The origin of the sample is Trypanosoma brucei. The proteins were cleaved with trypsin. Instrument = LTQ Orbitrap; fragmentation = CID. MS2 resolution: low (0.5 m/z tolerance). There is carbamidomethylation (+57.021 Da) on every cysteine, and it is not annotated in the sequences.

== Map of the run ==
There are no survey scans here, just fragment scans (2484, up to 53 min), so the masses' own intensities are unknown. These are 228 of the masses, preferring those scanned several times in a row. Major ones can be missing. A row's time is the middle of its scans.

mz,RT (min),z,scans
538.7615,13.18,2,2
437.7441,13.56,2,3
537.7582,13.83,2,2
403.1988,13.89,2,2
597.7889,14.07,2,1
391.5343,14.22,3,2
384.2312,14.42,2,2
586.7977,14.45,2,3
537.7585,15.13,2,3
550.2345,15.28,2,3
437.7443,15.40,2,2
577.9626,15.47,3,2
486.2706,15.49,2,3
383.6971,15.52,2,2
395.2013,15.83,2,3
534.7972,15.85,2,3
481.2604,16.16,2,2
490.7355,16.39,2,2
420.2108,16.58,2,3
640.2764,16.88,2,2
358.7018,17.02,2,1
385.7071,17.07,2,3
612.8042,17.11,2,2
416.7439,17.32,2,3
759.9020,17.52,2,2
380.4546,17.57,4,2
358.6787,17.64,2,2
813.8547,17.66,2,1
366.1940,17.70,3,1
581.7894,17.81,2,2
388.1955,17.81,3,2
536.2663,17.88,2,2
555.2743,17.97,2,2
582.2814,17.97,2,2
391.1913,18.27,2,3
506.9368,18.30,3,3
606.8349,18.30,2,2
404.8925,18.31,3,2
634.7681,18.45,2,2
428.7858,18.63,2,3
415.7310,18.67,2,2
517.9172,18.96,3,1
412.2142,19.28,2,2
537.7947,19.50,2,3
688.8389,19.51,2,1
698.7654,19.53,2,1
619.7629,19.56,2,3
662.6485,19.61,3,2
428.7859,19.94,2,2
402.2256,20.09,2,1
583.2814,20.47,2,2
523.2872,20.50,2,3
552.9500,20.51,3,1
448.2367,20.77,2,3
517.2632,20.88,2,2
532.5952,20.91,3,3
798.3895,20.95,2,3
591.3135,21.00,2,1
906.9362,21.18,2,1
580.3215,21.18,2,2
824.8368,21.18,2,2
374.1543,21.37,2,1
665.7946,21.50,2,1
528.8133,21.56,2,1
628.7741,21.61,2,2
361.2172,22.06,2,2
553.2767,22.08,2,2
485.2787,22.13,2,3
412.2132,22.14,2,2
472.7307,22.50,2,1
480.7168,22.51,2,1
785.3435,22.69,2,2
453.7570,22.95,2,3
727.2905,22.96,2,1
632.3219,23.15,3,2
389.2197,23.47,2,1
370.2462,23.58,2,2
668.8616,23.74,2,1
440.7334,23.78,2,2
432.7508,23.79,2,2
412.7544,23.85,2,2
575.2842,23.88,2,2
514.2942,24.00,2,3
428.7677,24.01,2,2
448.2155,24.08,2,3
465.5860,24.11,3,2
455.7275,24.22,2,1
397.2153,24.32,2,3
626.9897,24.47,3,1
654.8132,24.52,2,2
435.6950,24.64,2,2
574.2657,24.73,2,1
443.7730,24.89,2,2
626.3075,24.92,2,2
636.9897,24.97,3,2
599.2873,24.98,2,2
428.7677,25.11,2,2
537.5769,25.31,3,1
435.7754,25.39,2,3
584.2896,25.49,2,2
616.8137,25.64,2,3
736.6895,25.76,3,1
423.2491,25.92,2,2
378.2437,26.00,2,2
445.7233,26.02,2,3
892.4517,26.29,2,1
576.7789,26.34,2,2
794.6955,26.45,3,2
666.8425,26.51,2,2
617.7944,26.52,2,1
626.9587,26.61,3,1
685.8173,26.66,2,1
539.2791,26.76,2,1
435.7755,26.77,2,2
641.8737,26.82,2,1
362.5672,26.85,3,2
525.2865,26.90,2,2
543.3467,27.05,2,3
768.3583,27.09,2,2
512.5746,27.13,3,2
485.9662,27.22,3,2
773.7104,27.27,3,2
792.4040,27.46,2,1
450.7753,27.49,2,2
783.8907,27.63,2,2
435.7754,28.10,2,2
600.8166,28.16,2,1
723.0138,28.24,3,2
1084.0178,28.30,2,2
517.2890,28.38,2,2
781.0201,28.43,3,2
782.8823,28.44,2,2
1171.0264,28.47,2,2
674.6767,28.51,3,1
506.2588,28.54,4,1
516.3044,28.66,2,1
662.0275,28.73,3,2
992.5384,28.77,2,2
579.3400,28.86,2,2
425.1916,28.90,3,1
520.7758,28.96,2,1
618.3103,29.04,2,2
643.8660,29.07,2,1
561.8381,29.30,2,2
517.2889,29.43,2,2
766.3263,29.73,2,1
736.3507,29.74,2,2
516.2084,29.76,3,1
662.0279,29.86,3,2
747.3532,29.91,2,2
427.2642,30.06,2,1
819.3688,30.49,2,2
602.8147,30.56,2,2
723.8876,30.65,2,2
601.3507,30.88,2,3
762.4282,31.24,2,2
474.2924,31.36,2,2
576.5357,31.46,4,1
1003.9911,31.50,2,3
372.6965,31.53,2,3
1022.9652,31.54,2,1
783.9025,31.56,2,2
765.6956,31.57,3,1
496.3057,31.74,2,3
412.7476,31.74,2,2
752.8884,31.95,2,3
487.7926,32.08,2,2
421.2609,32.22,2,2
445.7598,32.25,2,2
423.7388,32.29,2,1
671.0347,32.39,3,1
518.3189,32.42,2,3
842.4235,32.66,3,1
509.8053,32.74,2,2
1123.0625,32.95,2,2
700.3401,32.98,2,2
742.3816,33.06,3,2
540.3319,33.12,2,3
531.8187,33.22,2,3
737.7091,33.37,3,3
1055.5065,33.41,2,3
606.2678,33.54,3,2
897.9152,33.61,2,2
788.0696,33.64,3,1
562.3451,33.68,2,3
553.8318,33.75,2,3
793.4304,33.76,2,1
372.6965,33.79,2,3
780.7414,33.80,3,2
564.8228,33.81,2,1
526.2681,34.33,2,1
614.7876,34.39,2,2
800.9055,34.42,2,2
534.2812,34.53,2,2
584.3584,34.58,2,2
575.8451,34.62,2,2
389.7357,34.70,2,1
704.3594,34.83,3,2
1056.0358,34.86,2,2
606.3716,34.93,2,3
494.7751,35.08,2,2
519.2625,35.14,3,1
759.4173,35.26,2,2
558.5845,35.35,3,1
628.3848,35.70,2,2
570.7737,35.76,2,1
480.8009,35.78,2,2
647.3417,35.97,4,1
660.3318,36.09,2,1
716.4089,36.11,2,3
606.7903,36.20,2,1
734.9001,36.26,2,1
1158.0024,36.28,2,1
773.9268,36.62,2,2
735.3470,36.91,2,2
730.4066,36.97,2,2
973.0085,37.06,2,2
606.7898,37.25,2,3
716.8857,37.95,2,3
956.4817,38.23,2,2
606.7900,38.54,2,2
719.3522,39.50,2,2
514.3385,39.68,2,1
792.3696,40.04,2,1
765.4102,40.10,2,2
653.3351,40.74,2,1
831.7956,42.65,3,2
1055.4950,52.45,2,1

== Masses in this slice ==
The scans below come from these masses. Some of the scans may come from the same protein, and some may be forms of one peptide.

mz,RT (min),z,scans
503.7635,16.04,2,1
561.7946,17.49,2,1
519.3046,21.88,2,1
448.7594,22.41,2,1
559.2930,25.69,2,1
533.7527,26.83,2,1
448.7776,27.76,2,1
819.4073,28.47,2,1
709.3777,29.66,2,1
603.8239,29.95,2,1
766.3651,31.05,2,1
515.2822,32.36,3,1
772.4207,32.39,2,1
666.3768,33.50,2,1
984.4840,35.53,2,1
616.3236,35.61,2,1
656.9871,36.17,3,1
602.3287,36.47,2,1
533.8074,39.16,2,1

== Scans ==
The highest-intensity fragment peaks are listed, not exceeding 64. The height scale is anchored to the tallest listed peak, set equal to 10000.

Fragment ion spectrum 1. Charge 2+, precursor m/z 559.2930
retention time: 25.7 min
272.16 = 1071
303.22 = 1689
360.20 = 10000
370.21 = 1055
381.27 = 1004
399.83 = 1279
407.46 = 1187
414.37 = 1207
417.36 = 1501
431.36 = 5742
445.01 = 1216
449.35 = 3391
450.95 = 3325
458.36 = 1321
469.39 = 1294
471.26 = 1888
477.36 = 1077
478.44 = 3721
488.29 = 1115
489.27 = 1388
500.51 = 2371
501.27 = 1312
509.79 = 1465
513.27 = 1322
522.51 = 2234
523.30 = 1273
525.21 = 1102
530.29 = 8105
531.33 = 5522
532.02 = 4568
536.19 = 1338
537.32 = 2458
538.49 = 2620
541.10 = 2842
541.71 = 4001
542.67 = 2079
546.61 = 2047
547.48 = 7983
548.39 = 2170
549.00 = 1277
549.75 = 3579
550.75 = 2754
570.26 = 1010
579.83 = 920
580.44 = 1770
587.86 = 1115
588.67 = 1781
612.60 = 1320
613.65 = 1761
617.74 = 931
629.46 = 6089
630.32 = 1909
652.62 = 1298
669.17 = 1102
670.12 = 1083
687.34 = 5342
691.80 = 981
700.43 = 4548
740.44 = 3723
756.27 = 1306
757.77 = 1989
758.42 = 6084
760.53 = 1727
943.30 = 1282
Assignments:
* 360.20 = y3
* 530.29 = y5
* 629.46 = y6
* 758.42 = b8
* 431.36 = y4
* 687.34 = b7
* 700.43 = y7
* 630.32 = y6 isotope
* 471.26 = b5-H2O
* 303.22 = y2
* 489.27 = b5
* 513.27 = y5-NH3
* 570.26 = b6-H2O
Match: GSSWAVVAGQR (prob. 99%)
Protein: Argonaute-like protein (Tb10.406.0020, Q389P5)

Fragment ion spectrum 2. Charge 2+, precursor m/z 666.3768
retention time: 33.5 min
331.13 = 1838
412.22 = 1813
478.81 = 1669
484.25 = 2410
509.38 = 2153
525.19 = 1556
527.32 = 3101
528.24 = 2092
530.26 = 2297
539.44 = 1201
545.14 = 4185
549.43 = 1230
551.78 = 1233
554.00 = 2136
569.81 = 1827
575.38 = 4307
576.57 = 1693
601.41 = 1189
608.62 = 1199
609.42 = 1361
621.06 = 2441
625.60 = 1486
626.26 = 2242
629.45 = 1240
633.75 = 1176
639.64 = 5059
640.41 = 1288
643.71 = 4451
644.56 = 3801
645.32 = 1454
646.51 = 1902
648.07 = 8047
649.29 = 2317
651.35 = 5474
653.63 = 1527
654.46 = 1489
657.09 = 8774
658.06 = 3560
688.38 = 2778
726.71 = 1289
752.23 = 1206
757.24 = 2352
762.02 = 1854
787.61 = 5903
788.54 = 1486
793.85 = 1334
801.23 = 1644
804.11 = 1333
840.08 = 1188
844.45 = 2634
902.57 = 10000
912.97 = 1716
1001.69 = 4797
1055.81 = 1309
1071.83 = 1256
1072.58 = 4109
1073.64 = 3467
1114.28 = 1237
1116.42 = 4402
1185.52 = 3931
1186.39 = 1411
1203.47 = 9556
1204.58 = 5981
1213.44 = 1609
Assignments:
* 902.57 = y8
* 1203.47 = y11
* 657.09 = precursor-H2O 2+
* 1204.58 = y11 isotope
* 787.61 = y7
* 1001.69 = y9
* 1116.42 = y10
* 575.38 = y5
* 545.14 = b5
* 1072.58 = b10
* 1185.52 = b11
* 1073.64 = b10 isotope
* 527.32 = b5-H2O
* 688.38 = y6
* 844.45 = b8
* 757.24 = b7
* 626.26 = b6-H2O
* 331.13 = b3
* 412.22 = b4-H2O
* 576.57 = y5 isotope
* 788.54 = y7 isotope
* 1186.39 = b11 isotope
Match: KSDVDVLSEVLK (prob. 99%)
Protein: Argonaute-like protein (Tb10.406.0020, Q389P5)

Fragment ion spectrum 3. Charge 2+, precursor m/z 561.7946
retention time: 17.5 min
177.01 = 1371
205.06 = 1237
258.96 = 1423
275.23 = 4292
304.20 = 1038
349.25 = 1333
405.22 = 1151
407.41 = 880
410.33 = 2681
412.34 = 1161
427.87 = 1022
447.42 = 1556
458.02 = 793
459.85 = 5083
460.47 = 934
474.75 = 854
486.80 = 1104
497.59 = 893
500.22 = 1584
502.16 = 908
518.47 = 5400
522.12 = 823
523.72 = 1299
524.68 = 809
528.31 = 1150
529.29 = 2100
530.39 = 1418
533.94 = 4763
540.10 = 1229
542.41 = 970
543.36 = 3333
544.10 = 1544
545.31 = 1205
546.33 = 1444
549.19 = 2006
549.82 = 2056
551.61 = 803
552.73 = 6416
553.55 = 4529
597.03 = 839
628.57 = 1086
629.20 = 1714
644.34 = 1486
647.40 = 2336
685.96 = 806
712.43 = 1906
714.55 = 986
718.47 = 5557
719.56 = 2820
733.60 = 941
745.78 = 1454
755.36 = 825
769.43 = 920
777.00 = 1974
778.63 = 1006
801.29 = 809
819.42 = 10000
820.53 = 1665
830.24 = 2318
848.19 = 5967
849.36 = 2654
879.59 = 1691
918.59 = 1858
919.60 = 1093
Assignments:
* 819.42 = y8
* 552.73 = precursor-H2O 2+
* 718.47 = y7
* 518.47 = y5
* 459.85 = y9 2+
* 275.23 = y2
* 719.56 = y7 isotope
* 410.33 = y8 2+
* 647.40 = y6
* 918.59 = y9
* 820.53 = y8 isotope
* 644.34 = b7-H2O
* 205.06 = b2
* 405.22 = b4
* 919.60 = y9 isotope
* 304.20 = b3
Match: GFVTAEGADKK (prob. 99%)
Protein: Argonaute-like protein (Tb10.406.0020, Q389P5)

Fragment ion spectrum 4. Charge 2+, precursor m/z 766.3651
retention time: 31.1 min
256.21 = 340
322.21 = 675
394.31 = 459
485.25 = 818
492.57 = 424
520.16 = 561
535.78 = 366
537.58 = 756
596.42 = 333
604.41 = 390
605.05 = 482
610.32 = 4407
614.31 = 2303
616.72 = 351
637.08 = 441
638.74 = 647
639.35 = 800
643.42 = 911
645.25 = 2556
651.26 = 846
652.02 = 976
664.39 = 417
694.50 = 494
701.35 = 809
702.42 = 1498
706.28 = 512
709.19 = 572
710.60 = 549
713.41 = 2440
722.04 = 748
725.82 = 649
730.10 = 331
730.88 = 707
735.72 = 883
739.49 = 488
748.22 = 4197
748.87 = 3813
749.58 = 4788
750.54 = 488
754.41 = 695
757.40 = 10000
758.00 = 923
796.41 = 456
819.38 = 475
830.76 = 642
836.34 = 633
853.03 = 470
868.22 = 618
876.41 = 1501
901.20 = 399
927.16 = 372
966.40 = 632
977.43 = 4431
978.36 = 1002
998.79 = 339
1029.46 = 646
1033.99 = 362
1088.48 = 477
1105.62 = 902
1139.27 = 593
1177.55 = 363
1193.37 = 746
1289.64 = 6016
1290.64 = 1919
Assignments:
* 757.40 = precursor-H2O 2+
* 1289.64 = y10
* 977.43 = y7
* 645.25 = y10 2+
* 713.41 = y5
* 614.31 = y4
* 1290.64 = y10 isotope
* 876.41 = y6
* 702.42 = y11 2+
* 978.36 = y7 isotope
* 1105.62 = y8
* 485.25 = y3
* 639.35 = b6-NH3
* 1029.46 = b9-H2O
* 1088.48 = y8-NH3
* 819.38 = b7
Match: QNPSQTYVEYFR (prob. 99%)
Protein: Argonaute-like protein (Tb10.406.0020, Q389P5)

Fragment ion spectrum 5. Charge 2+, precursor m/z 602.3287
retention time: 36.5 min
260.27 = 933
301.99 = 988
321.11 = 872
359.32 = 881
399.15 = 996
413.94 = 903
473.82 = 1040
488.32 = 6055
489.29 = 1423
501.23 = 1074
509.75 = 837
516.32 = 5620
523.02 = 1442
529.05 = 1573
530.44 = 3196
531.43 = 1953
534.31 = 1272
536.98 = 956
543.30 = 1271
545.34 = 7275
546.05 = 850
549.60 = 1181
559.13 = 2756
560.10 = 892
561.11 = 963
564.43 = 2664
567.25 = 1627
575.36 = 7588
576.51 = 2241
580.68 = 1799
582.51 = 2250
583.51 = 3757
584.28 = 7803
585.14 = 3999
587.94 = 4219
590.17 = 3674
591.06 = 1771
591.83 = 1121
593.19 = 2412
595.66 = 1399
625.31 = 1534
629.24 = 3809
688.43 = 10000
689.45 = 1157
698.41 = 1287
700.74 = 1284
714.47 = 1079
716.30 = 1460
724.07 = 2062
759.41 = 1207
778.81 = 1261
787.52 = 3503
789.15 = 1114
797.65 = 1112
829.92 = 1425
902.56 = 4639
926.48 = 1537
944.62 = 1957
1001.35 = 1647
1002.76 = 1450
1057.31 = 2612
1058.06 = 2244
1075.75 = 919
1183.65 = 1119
Compared with scan 2, the neutral mass is about 128.10 Da lighter. Shared peaks include that scan's y5, y6, y7 and y8. Moved by the same mass: scan 2's b7 to 629.24 (b6 here), b8 to 716.30 (b7 here), b10 to 944.62 (b9 here).
Assignments:
* 688.43 = y6
* 575.36 = y5
* 488.32 = y4
* 516.32 = b5
* 902.56 = y8
* 629.24 = b6
* 787.52 = y7
* 576.51 = y5 isotope
* 944.62 = b9
* 926.48 = b9-H2O
* 716.30 = b7
* 489.29 = y4 isotope
* 698.41 = b7-H2O
* 689.45 = y6 isotope
* 399.15 = b4-H2O
* 260.27 = y2
* 359.32 = y3
Match: SDVDVLSEVLK (prob. 99%)
Protein: Argonaute-like protein (Tb10.406.0020, Q389P5)

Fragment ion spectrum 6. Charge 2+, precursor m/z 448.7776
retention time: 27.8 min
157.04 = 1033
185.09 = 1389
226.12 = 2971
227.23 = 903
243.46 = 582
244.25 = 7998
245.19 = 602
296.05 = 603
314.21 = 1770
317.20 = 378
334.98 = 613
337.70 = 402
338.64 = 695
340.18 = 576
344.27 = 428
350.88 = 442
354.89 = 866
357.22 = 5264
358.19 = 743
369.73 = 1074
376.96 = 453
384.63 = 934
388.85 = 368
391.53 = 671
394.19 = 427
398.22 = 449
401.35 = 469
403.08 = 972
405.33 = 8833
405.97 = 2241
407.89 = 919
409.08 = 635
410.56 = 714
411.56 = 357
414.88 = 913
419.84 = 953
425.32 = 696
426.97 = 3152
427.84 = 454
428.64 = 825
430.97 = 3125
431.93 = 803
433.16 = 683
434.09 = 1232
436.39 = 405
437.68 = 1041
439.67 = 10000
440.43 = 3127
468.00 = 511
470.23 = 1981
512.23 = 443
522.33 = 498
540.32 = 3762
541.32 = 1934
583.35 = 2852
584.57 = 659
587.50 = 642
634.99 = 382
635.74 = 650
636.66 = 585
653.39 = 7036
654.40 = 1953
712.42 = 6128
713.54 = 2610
Assignments:
* 439.67 = precursor-H2O 2+
* 405.33 = y7 2+
* 244.25 = y2
* 653.39 = b6
* 712.42 = y6
* 357.22 = y3
* 540.32 = b5
* 226.12 = y2-H2O
* 583.35 = y5
* 713.54 = y6 isotope
* 470.23 = y4
* 654.40 = b6 isotope
* 314.21 = b3
* 185.09 = b2
* 157.04 = a2
* 358.19 = y3 isotope
* 296.05 = b3-H2O
* 340.18 = y3-NH3
* 522.33 = b5-H2O
Match: SPEILIPK (prob. 99%)
Protein: Argonaute-like protein (Tb10.406.0020, Q389P5)

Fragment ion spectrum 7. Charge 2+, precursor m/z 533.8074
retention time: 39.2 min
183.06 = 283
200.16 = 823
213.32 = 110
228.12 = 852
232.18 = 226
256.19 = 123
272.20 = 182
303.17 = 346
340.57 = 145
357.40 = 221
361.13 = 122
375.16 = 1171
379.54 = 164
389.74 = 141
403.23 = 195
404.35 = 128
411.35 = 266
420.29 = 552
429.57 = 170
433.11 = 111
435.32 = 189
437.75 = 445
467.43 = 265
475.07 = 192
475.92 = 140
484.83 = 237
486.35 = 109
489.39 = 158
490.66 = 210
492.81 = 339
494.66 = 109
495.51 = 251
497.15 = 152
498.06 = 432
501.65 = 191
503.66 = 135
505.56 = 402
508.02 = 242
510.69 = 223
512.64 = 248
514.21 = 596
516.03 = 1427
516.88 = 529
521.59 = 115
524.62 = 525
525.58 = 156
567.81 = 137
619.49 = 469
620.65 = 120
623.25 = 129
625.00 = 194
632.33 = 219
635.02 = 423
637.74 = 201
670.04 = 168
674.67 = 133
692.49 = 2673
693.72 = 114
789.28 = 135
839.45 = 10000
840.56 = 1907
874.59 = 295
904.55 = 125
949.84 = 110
Assignments:
* 839.45 = y7
* 692.49 = y6
* 840.56 = y7 isotope
* 375.16 = b3
* 228.12 = b2
* 200.16 = a2
* 514.21 = b5-NH3
* 420.29 = y7 2+
* 874.59 = b8-H2O
* 632.33 = b6
Match: NIFGVTFLR (prob. 90%)
Protein: Argonaute-like protein (Tb10.406.0020, Q389P5)

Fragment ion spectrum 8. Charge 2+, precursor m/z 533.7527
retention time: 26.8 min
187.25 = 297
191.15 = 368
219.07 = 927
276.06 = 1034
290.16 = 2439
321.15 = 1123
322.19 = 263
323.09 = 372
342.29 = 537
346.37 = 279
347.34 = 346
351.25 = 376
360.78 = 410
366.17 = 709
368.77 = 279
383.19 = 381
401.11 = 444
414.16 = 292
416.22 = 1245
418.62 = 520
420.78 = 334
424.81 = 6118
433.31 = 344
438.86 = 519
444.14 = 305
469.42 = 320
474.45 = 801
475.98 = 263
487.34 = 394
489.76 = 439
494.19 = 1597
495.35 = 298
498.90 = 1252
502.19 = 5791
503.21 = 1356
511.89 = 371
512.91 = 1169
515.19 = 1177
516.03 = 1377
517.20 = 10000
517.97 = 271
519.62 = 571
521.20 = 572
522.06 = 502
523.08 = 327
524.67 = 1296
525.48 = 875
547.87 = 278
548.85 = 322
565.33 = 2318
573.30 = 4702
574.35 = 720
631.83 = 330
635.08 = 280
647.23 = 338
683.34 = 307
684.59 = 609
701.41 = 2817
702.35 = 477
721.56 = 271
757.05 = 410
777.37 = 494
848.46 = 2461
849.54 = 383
Assignments:
* 424.81 = y7 2+
* 502.19 = y4
* 573.30 = y5
* 701.41 = y6
* 848.46 = y7
* 290.16 = y2
* 565.33 = b5
* 494.19 = b4
* 503.21 = y4 isotope
* 524.67 = precursor-H2O 2+
* 219.07 = b2
* 574.35 = y5 isotope
* 366.17 = b3
* 777.37 = b7
* 702.35 = y6 isotope
* 849.54 = y7 isotope
* 191.15 = a2
* 683.34 = y6-H2O
* 495.35 = b4 isotope
Match: FAFQAPDDR (prob. 99%)
Protein: Argonaute-like protein (Tb10.406.0020, Q389P5)

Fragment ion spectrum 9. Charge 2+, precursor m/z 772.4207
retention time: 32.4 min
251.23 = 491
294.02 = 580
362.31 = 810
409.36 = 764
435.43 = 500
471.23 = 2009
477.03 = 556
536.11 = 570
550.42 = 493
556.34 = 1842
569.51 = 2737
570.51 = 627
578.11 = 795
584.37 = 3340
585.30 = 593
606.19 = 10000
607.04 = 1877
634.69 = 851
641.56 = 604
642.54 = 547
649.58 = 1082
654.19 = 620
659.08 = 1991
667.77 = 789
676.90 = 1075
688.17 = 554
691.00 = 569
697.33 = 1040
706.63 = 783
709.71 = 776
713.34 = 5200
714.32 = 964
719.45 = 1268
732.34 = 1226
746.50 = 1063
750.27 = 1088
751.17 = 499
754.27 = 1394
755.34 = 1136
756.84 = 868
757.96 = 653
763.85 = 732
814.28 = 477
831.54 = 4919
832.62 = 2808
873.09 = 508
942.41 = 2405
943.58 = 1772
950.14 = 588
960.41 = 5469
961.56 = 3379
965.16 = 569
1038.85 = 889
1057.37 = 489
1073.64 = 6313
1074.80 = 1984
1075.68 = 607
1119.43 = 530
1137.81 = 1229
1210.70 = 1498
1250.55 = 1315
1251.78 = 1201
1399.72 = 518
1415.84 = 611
Assignments:
* 606.19 = y10 2+ or y5
* 1073.64 = y9
* 960.41 = y8
* 713.34 = b6
* 831.54 = y7
* 961.56 = y8 isotope
* 584.37 = b5
* 832.62 = y7 isotope
* 569.51 = b10 2+
* 471.23 = b4
* 1074.80 = y9 isotope
* 556.34 = a5
* 1210.70 = y10
* 1250.55 = b11
* 714.32 = b6 isotope
* 585.30 = b5 isotope
* 1119.43 = b10-H2O
Match: YGIHIEPQQALFK (prob. 99%)
Protein: Argonaute-like protein (Tb10.406.0020, Q389P5)

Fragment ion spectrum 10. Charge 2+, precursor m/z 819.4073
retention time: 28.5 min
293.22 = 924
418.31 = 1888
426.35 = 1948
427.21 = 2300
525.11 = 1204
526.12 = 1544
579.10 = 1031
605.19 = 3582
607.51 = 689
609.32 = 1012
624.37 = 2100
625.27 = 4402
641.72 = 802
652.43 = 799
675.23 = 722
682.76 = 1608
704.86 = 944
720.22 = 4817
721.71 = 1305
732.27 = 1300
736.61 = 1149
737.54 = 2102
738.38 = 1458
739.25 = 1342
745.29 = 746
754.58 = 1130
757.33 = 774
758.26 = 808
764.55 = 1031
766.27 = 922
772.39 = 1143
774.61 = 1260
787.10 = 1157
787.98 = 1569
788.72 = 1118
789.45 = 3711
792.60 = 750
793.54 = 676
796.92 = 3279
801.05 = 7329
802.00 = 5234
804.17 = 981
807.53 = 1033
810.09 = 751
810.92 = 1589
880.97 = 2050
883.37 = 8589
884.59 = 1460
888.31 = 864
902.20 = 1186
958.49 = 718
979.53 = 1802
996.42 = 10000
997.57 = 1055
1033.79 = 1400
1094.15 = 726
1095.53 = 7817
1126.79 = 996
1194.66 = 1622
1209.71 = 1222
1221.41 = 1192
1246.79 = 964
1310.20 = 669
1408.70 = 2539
Assignments:
* 996.42 = y8
* 883.37 = y7
* 1095.53 = y9
* 720.22 = y6
* 625.27 = b6-NH3
* 605.19 = y5
* 1408.70 = y12
* 427.21 = b4-NH3
* 624.37 = b6-H2O
* 1194.66 = y10
* 997.57 = y8 isotope
* 704.86 = y12 2+
Match: QTVDVVLYDETNNK (prob. 99%)
Protein: Argonaute-like protein (Tb10.406.0020, Q389P5)

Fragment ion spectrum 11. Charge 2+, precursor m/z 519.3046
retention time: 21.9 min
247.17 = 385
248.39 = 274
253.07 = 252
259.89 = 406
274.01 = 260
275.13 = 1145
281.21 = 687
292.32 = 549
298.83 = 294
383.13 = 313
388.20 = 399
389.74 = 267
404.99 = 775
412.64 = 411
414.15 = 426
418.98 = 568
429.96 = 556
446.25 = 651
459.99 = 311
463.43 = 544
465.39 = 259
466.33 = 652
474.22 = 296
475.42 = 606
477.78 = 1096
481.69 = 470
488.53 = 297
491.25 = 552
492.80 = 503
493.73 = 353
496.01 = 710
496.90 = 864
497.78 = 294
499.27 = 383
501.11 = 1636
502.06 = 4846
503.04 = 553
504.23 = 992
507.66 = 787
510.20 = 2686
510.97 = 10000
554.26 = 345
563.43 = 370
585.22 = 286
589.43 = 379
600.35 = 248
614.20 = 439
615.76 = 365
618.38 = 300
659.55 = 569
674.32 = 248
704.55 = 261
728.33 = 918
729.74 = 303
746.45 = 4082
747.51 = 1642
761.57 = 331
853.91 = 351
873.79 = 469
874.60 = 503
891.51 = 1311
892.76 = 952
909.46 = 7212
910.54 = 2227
Assignments:
* 909.46 = y8
* 746.45 = y7
* 510.20 = precursor-H2O 2+
* 910.54 = y8 isotope
* 747.51 = y7 isotope
* 891.51 = b8
* 275.13 = b2-NH3
* 728.33 = y7-H2O
* 475.42 = y4
* 659.55 = y6
* 292.32 = b2
* 563.43 = b5
Match: KYSALTNLK (prob. 98%)
Protein: Argonaute-like protein (Tb10.406.0020, Q389P5)

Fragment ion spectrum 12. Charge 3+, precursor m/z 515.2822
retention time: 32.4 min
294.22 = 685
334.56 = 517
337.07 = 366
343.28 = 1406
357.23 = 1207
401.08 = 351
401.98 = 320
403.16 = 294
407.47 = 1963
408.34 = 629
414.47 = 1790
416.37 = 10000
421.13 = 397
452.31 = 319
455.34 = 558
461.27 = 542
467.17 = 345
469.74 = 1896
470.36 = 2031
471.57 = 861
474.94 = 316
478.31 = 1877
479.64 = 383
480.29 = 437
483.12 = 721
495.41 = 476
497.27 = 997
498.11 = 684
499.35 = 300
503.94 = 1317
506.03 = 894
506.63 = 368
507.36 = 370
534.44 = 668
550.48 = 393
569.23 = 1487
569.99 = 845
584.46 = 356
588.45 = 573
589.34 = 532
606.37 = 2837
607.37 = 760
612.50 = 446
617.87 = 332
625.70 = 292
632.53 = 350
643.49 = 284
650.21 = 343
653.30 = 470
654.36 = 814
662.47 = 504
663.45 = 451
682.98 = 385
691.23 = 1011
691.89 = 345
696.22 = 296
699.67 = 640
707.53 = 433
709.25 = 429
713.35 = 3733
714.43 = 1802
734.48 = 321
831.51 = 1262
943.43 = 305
Same neutral mass as scan 9, at another charge and at about the same time. The peaks in common include scan 9's b5, b6, b10 2+ and y7.
Assignments:
* 416.37 = y7 2+
* 713.35 = b6
* 606.37 = y5
* 469.74 = b8 2+
* 478.31 = y4
* 714.43 = b6 isotope
* 569.23 = b10 2+
* 831.51 = y7
* 357.23 = b6 2+
* 691.23 = y12 2+
* 607.37 = y5 isotope
* 294.22 = y2
* 662.47 = y11 2+
* 584.46 = b5
* 734.48 = y6
Match: YGIHIEPQQALFK (prob. 99%)
Protein: Argonaute-like protein (Tb10.406.0020, Q389P5)

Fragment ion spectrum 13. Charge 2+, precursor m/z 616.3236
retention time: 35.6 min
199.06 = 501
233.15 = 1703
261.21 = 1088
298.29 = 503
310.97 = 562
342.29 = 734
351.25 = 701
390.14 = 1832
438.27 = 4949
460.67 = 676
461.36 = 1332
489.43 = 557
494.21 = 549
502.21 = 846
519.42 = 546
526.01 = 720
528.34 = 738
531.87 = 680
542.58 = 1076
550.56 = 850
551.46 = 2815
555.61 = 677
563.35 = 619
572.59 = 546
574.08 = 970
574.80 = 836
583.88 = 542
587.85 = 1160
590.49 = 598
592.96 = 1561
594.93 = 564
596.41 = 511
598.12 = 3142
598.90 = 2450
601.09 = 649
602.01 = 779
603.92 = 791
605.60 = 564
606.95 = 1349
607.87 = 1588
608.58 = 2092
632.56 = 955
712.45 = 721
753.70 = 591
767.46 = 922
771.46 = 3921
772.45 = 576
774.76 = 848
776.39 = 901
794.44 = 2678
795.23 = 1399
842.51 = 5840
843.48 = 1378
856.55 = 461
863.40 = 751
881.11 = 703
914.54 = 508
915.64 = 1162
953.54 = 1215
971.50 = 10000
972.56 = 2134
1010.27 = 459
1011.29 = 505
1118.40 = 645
Assignments:
* 971.50 = y9
* 842.51 = y8
* 438.27 = y4
* 771.46 = y7
* 551.46 = y5
* 794.44 = b7
* 972.56 = y9 isotope
* 390.14 = b3
* 233.15 = a2
* 843.48 = y8 isotope
* 461.36 = b4
* 953.54 = y9-H2O
* 261.21 = b2
* 776.39 = b7-H2O
* 863.40 = b8-H2O
* 351.25 = y3
* 590.49 = y6-H2O
* 772.45 = y7 isotope
* 596.41 = a5
Match: FLEAYGISFGK (prob. 99%)
Protein: Argonaute-like protein (Tb10.406.0020, Q389P5)

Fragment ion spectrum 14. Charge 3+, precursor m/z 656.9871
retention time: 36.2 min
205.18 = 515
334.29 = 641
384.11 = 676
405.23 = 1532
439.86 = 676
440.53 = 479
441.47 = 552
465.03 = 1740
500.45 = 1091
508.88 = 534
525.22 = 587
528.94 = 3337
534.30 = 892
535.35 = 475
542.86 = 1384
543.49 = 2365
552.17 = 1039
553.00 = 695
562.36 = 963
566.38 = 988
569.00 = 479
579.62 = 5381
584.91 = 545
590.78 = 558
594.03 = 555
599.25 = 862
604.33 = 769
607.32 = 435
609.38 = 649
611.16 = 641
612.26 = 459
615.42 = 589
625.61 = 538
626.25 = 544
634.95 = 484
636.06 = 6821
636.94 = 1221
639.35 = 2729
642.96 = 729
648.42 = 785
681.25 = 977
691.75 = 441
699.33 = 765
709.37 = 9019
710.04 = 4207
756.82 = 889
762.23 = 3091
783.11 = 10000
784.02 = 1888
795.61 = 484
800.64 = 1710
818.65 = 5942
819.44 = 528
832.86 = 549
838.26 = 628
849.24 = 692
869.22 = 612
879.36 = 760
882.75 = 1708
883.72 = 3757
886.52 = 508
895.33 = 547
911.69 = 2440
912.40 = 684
Assignments:
* 783.11 = y14 2+
* 636.06 = y12 2+
* 818.65 = y15 2+
* 579.62 = y11 2+
* 528.94 = y10 2+
* 911.69 = y17 2+
* 465.03 = y8 2+
* 882.75 = y16 2+
* 405.23 = b4
* 500.45 = y9 2+
* 552.17 = b5
* 681.25 = b6-H2O
* 534.30 = b5-H2O
* 699.33 = b6
* 334.29 = b3
* 205.18 = b2
Match: FGEAFFLTGANCTLGHAR (prob. 99%)
Protein: Argonaute-like protein (Tb10.406.0020, Q389P5)

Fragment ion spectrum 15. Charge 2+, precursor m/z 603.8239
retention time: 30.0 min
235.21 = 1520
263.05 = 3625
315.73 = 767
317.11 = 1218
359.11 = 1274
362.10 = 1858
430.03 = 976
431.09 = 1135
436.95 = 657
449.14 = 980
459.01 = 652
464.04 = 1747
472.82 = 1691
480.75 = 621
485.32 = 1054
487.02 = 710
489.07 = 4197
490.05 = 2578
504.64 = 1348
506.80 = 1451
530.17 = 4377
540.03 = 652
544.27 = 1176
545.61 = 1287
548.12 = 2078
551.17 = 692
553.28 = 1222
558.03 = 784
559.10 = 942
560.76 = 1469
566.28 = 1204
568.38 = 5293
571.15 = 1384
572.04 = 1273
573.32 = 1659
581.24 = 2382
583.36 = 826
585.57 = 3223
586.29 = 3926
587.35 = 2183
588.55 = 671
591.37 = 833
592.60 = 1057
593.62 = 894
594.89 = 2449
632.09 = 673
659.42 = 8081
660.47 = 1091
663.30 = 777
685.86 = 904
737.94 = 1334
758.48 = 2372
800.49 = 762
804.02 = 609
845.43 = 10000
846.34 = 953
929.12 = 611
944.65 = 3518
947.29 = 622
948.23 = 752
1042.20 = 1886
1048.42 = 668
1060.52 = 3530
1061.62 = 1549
Assignments:
* 845.43 = y8
* 659.42 = y6
* 530.17 = b5-H2O
* 263.05 = b2
* 1060.52 = b10
* 944.65 = y9
* 594.89 = precursor-H2O 2+
* 758.48 = y7
* 548.12 = b5
* 362.10 = b3
* 472.82 = y9 2+
* 1061.62 = b10 isotope
* 235.21 = a2
* 359.11 = y3
* 544.27 = y5
* 431.09 = b4-H2O
* 660.47 = y6 isotope
* 449.14 = b4
* 846.34 = y8 isotope
* 663.30 = b6
* 947.29 = b9
Match: DFVSVDGQVLK (prob. 99%)
Protein: Argonaute-like protein (Tb10.406.0020, Q389P5)

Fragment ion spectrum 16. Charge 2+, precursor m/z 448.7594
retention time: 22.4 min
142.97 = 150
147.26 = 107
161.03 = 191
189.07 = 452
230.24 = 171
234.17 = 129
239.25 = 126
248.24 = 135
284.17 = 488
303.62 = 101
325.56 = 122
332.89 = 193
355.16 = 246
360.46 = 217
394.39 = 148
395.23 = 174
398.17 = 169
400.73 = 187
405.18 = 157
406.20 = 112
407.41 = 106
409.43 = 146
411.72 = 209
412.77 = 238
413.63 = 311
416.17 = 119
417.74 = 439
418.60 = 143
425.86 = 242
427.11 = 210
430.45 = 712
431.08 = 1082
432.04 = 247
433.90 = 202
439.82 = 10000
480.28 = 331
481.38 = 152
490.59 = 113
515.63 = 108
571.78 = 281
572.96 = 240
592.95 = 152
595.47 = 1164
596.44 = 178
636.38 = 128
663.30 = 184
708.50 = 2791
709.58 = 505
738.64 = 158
Assignments:
* 439.82 = precursor-H2O 2+
* 708.50 = y6
* 595.47 = y5
* 709.58 = y6 isotope
* 284.17 = b3-H2O
* 189.07 = b2
* 596.44 = y5 isotope
Match: STLYVVSK (prob. 99%)
Protein: Argonaute-like protein (Tb10.406.0020, Q389P5)

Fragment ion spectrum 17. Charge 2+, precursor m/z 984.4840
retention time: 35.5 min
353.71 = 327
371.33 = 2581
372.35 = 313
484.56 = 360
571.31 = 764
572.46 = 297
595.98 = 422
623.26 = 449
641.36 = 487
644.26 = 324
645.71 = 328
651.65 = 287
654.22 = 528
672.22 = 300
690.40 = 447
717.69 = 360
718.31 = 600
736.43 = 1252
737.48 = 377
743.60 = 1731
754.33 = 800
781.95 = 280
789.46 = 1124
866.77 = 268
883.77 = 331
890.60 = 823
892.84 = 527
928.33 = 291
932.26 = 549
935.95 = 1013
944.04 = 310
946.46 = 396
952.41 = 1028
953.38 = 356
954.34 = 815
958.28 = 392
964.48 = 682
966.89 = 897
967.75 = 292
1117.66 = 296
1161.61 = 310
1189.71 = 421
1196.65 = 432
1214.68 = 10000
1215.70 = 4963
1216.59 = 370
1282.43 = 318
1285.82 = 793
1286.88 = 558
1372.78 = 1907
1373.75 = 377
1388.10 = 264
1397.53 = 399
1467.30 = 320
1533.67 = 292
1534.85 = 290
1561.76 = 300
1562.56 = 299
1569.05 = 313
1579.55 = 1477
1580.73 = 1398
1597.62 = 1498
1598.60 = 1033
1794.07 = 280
Assignments:
* 1214.68 = y11
* 1215.70 = y11 isotope
* 371.33 = y3
* 1372.78 = y13
* 743.60 = y7
* 1597.62 = b15
* 1579.55 = b15-H2O
* 736.43 = b7-H2O
* 1598.60 = b15 isotope
* 890.60 = y8
* 754.33 = b7
* 1285.82 = y12
* 571.31 = y5
* 964.48 = b9
* 1286.88 = y12 isotope
* 1196.65 = y11-H2O
* 1397.53 = b13
* 946.46 = b9-H2O
* 737.48 = b7-H2O isotope
* 1373.75 = y13 isotope
* 484.56 = y4
* 1282.43 = b12
* 372.35 = y3 isotope
* 572.46 = y5 isotope
* 1117.66 = y10
* 1794.07 = b17
Match: YLDGM(ox)SAPLNFGDSIPVR (prob. 99%)
Protein: Argonaute-like protein (Tb10.406.0020, Q389P5)

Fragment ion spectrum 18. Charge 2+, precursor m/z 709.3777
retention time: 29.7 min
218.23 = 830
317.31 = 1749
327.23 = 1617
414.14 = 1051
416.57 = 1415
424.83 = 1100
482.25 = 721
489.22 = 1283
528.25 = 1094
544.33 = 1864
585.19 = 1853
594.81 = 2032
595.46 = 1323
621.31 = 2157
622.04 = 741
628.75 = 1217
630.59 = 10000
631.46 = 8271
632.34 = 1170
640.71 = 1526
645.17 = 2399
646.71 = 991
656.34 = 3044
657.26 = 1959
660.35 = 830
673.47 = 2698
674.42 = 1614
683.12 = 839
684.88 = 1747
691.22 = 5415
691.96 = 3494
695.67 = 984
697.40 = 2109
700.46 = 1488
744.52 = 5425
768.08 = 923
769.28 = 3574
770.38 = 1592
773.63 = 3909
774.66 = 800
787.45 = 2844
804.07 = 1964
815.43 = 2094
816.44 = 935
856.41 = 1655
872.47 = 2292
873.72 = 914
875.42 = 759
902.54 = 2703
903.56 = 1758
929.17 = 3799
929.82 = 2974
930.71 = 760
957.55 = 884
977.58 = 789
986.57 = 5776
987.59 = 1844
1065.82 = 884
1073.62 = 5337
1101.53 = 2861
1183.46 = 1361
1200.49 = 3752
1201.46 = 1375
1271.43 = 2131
Assignments:
* 630.59 = y13 2+
* 986.57 = y11
* 744.52 = y7
* 1073.62 = y12
* 1200.49 = b13
* 769.28 = b9-H2O
* 656.34 = b8-H2O
* 1101.53 = b12
* 787.45 = b9
* 872.47 = y9
* 815.43 = y8
* 544.33 = y5
* 585.19 = b7-H2O
* 987.59 = y11 isotope
* 317.31 = y3
* 856.41 = b10-H2O
* 327.23 = b3-H2O
* 770.38 = b9-H2O isotope
* 700.46 = precursor-H2O 2+
* 1201.46 = b13 isotope
* 489.22 = b5
* 528.25 = b6-H2O
* 414.14 = b4-H2O
* 816.44 = y8 isotope
* 218.23 = y2
Match: ASWSGGGALSQVVAK (prob. 99%)
Protein: Argonaute-like protein (Tb10.406.0020, Q389P5)

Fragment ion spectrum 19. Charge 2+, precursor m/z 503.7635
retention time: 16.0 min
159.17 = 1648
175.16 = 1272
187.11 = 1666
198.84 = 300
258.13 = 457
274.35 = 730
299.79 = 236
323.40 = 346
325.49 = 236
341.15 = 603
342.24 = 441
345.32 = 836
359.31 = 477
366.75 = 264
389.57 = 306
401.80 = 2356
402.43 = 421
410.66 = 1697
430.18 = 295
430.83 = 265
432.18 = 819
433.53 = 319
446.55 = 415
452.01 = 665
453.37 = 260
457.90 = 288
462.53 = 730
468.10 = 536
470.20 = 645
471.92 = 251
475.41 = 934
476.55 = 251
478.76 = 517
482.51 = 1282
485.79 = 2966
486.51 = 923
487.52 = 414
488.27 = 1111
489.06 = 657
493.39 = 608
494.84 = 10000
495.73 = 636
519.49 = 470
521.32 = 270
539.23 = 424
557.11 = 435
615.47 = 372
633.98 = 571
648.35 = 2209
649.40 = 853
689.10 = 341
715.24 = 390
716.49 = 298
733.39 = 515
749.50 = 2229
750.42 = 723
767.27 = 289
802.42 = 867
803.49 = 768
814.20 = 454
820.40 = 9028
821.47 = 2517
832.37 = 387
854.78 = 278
Assignments:
* 494.84 = precursor-H2O 2+
* 820.40 = y8
* 821.47 = y8 isotope
* 401.80 = y8-H2O 2+
* 749.50 = y7
* 648.35 = y6
* 410.66 = y8 2+
* 187.11 = b2
* 159.17 = a2
* 175.16 = y1
* 488.27 = b5
* 802.42 = y8-H2O
* 649.40 = y6 isotope
* 345.32 = y3
* 432.18 = y4
* 274.35 = y2
* 750.42 = y7 isotope
* 470.20 = b5-H2O
* 341.15 = b4-H2O
* 733.39 = b8
* 359.31 = b4
* 258.13 = b3
* 832.37 = b9
Match: SVATESSAVR (prob. 99%)
Protein: Argonaute-like protein (Tb10.406.0020, Q389P5)

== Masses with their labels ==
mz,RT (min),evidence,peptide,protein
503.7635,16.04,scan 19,SVATESSAVR,Argonaute-like protein (Q389P5)
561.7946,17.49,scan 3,GFVTAEGADKK,Argonaute-like protein (Q389P5)
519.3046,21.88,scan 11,KYSALTNLK,Argonaute-like protein (Q389P5)
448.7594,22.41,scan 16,STLYVVSK,Argonaute-like protein (Q389P5)
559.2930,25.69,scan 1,GSSWAVVAGQR,Argonaute-like protein (Q389P5)
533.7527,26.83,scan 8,FAFQAPDDR,Argonaute-like protein (Q389P5)
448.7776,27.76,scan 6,SPEILIPK,Argonaute-like protein (Q389P5)
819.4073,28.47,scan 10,QTVDVVLYDETNNK,Argonaute-like protein (Q389P5)
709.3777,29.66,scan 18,ASWSGGGALSQVVAK,Argonaute-like protein (Q389P5)
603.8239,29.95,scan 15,DFVSVDGQVLK,Argonaute-like protein (Q389P5)
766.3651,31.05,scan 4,QNPSQTYVEYFR,Argonaute-like protein (Q389P5)
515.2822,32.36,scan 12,YGIHIEPQQALFK,Argonaute-like protein (Q389P5)
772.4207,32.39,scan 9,YGIHIEPQQALFK,Argonaute-like protein (Q389P5)
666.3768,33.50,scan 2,KSDVDVLSEVLK,Argonaute-like protein (Q389P5)
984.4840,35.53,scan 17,YLDGM(ox)SAPLNFGDSIPVR,Argonaute-like protein (Q389P5)
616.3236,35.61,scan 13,FLEAYGISFGK,Argonaute-like protein (Q389P5)
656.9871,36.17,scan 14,FGEAFFLTGANCTLGHAR,Argonaute-like protein (Q389P5)
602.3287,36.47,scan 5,SDVDVLSEVLK,Argonaute-like protein (Q389P5)
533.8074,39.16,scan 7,NIFGVTFLR,Argonaute-like protein (Q389P5)

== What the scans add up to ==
- Scans 1, 2, 3, 4, 5, 6, 7, 8, 9, 10, 11, 12, 13, 14, 15, 16, 17, 18 and 19: 18 peptides of Argonaute-like protein (Tb10.406.0020, Q389P5). These scans cover residues 352-363, 366-378, 441-470, 502-515, 527-544, 556-564, 576-590, 650-659, 759-781, 787-795, 804-840 and 882-890 of its 903 residues.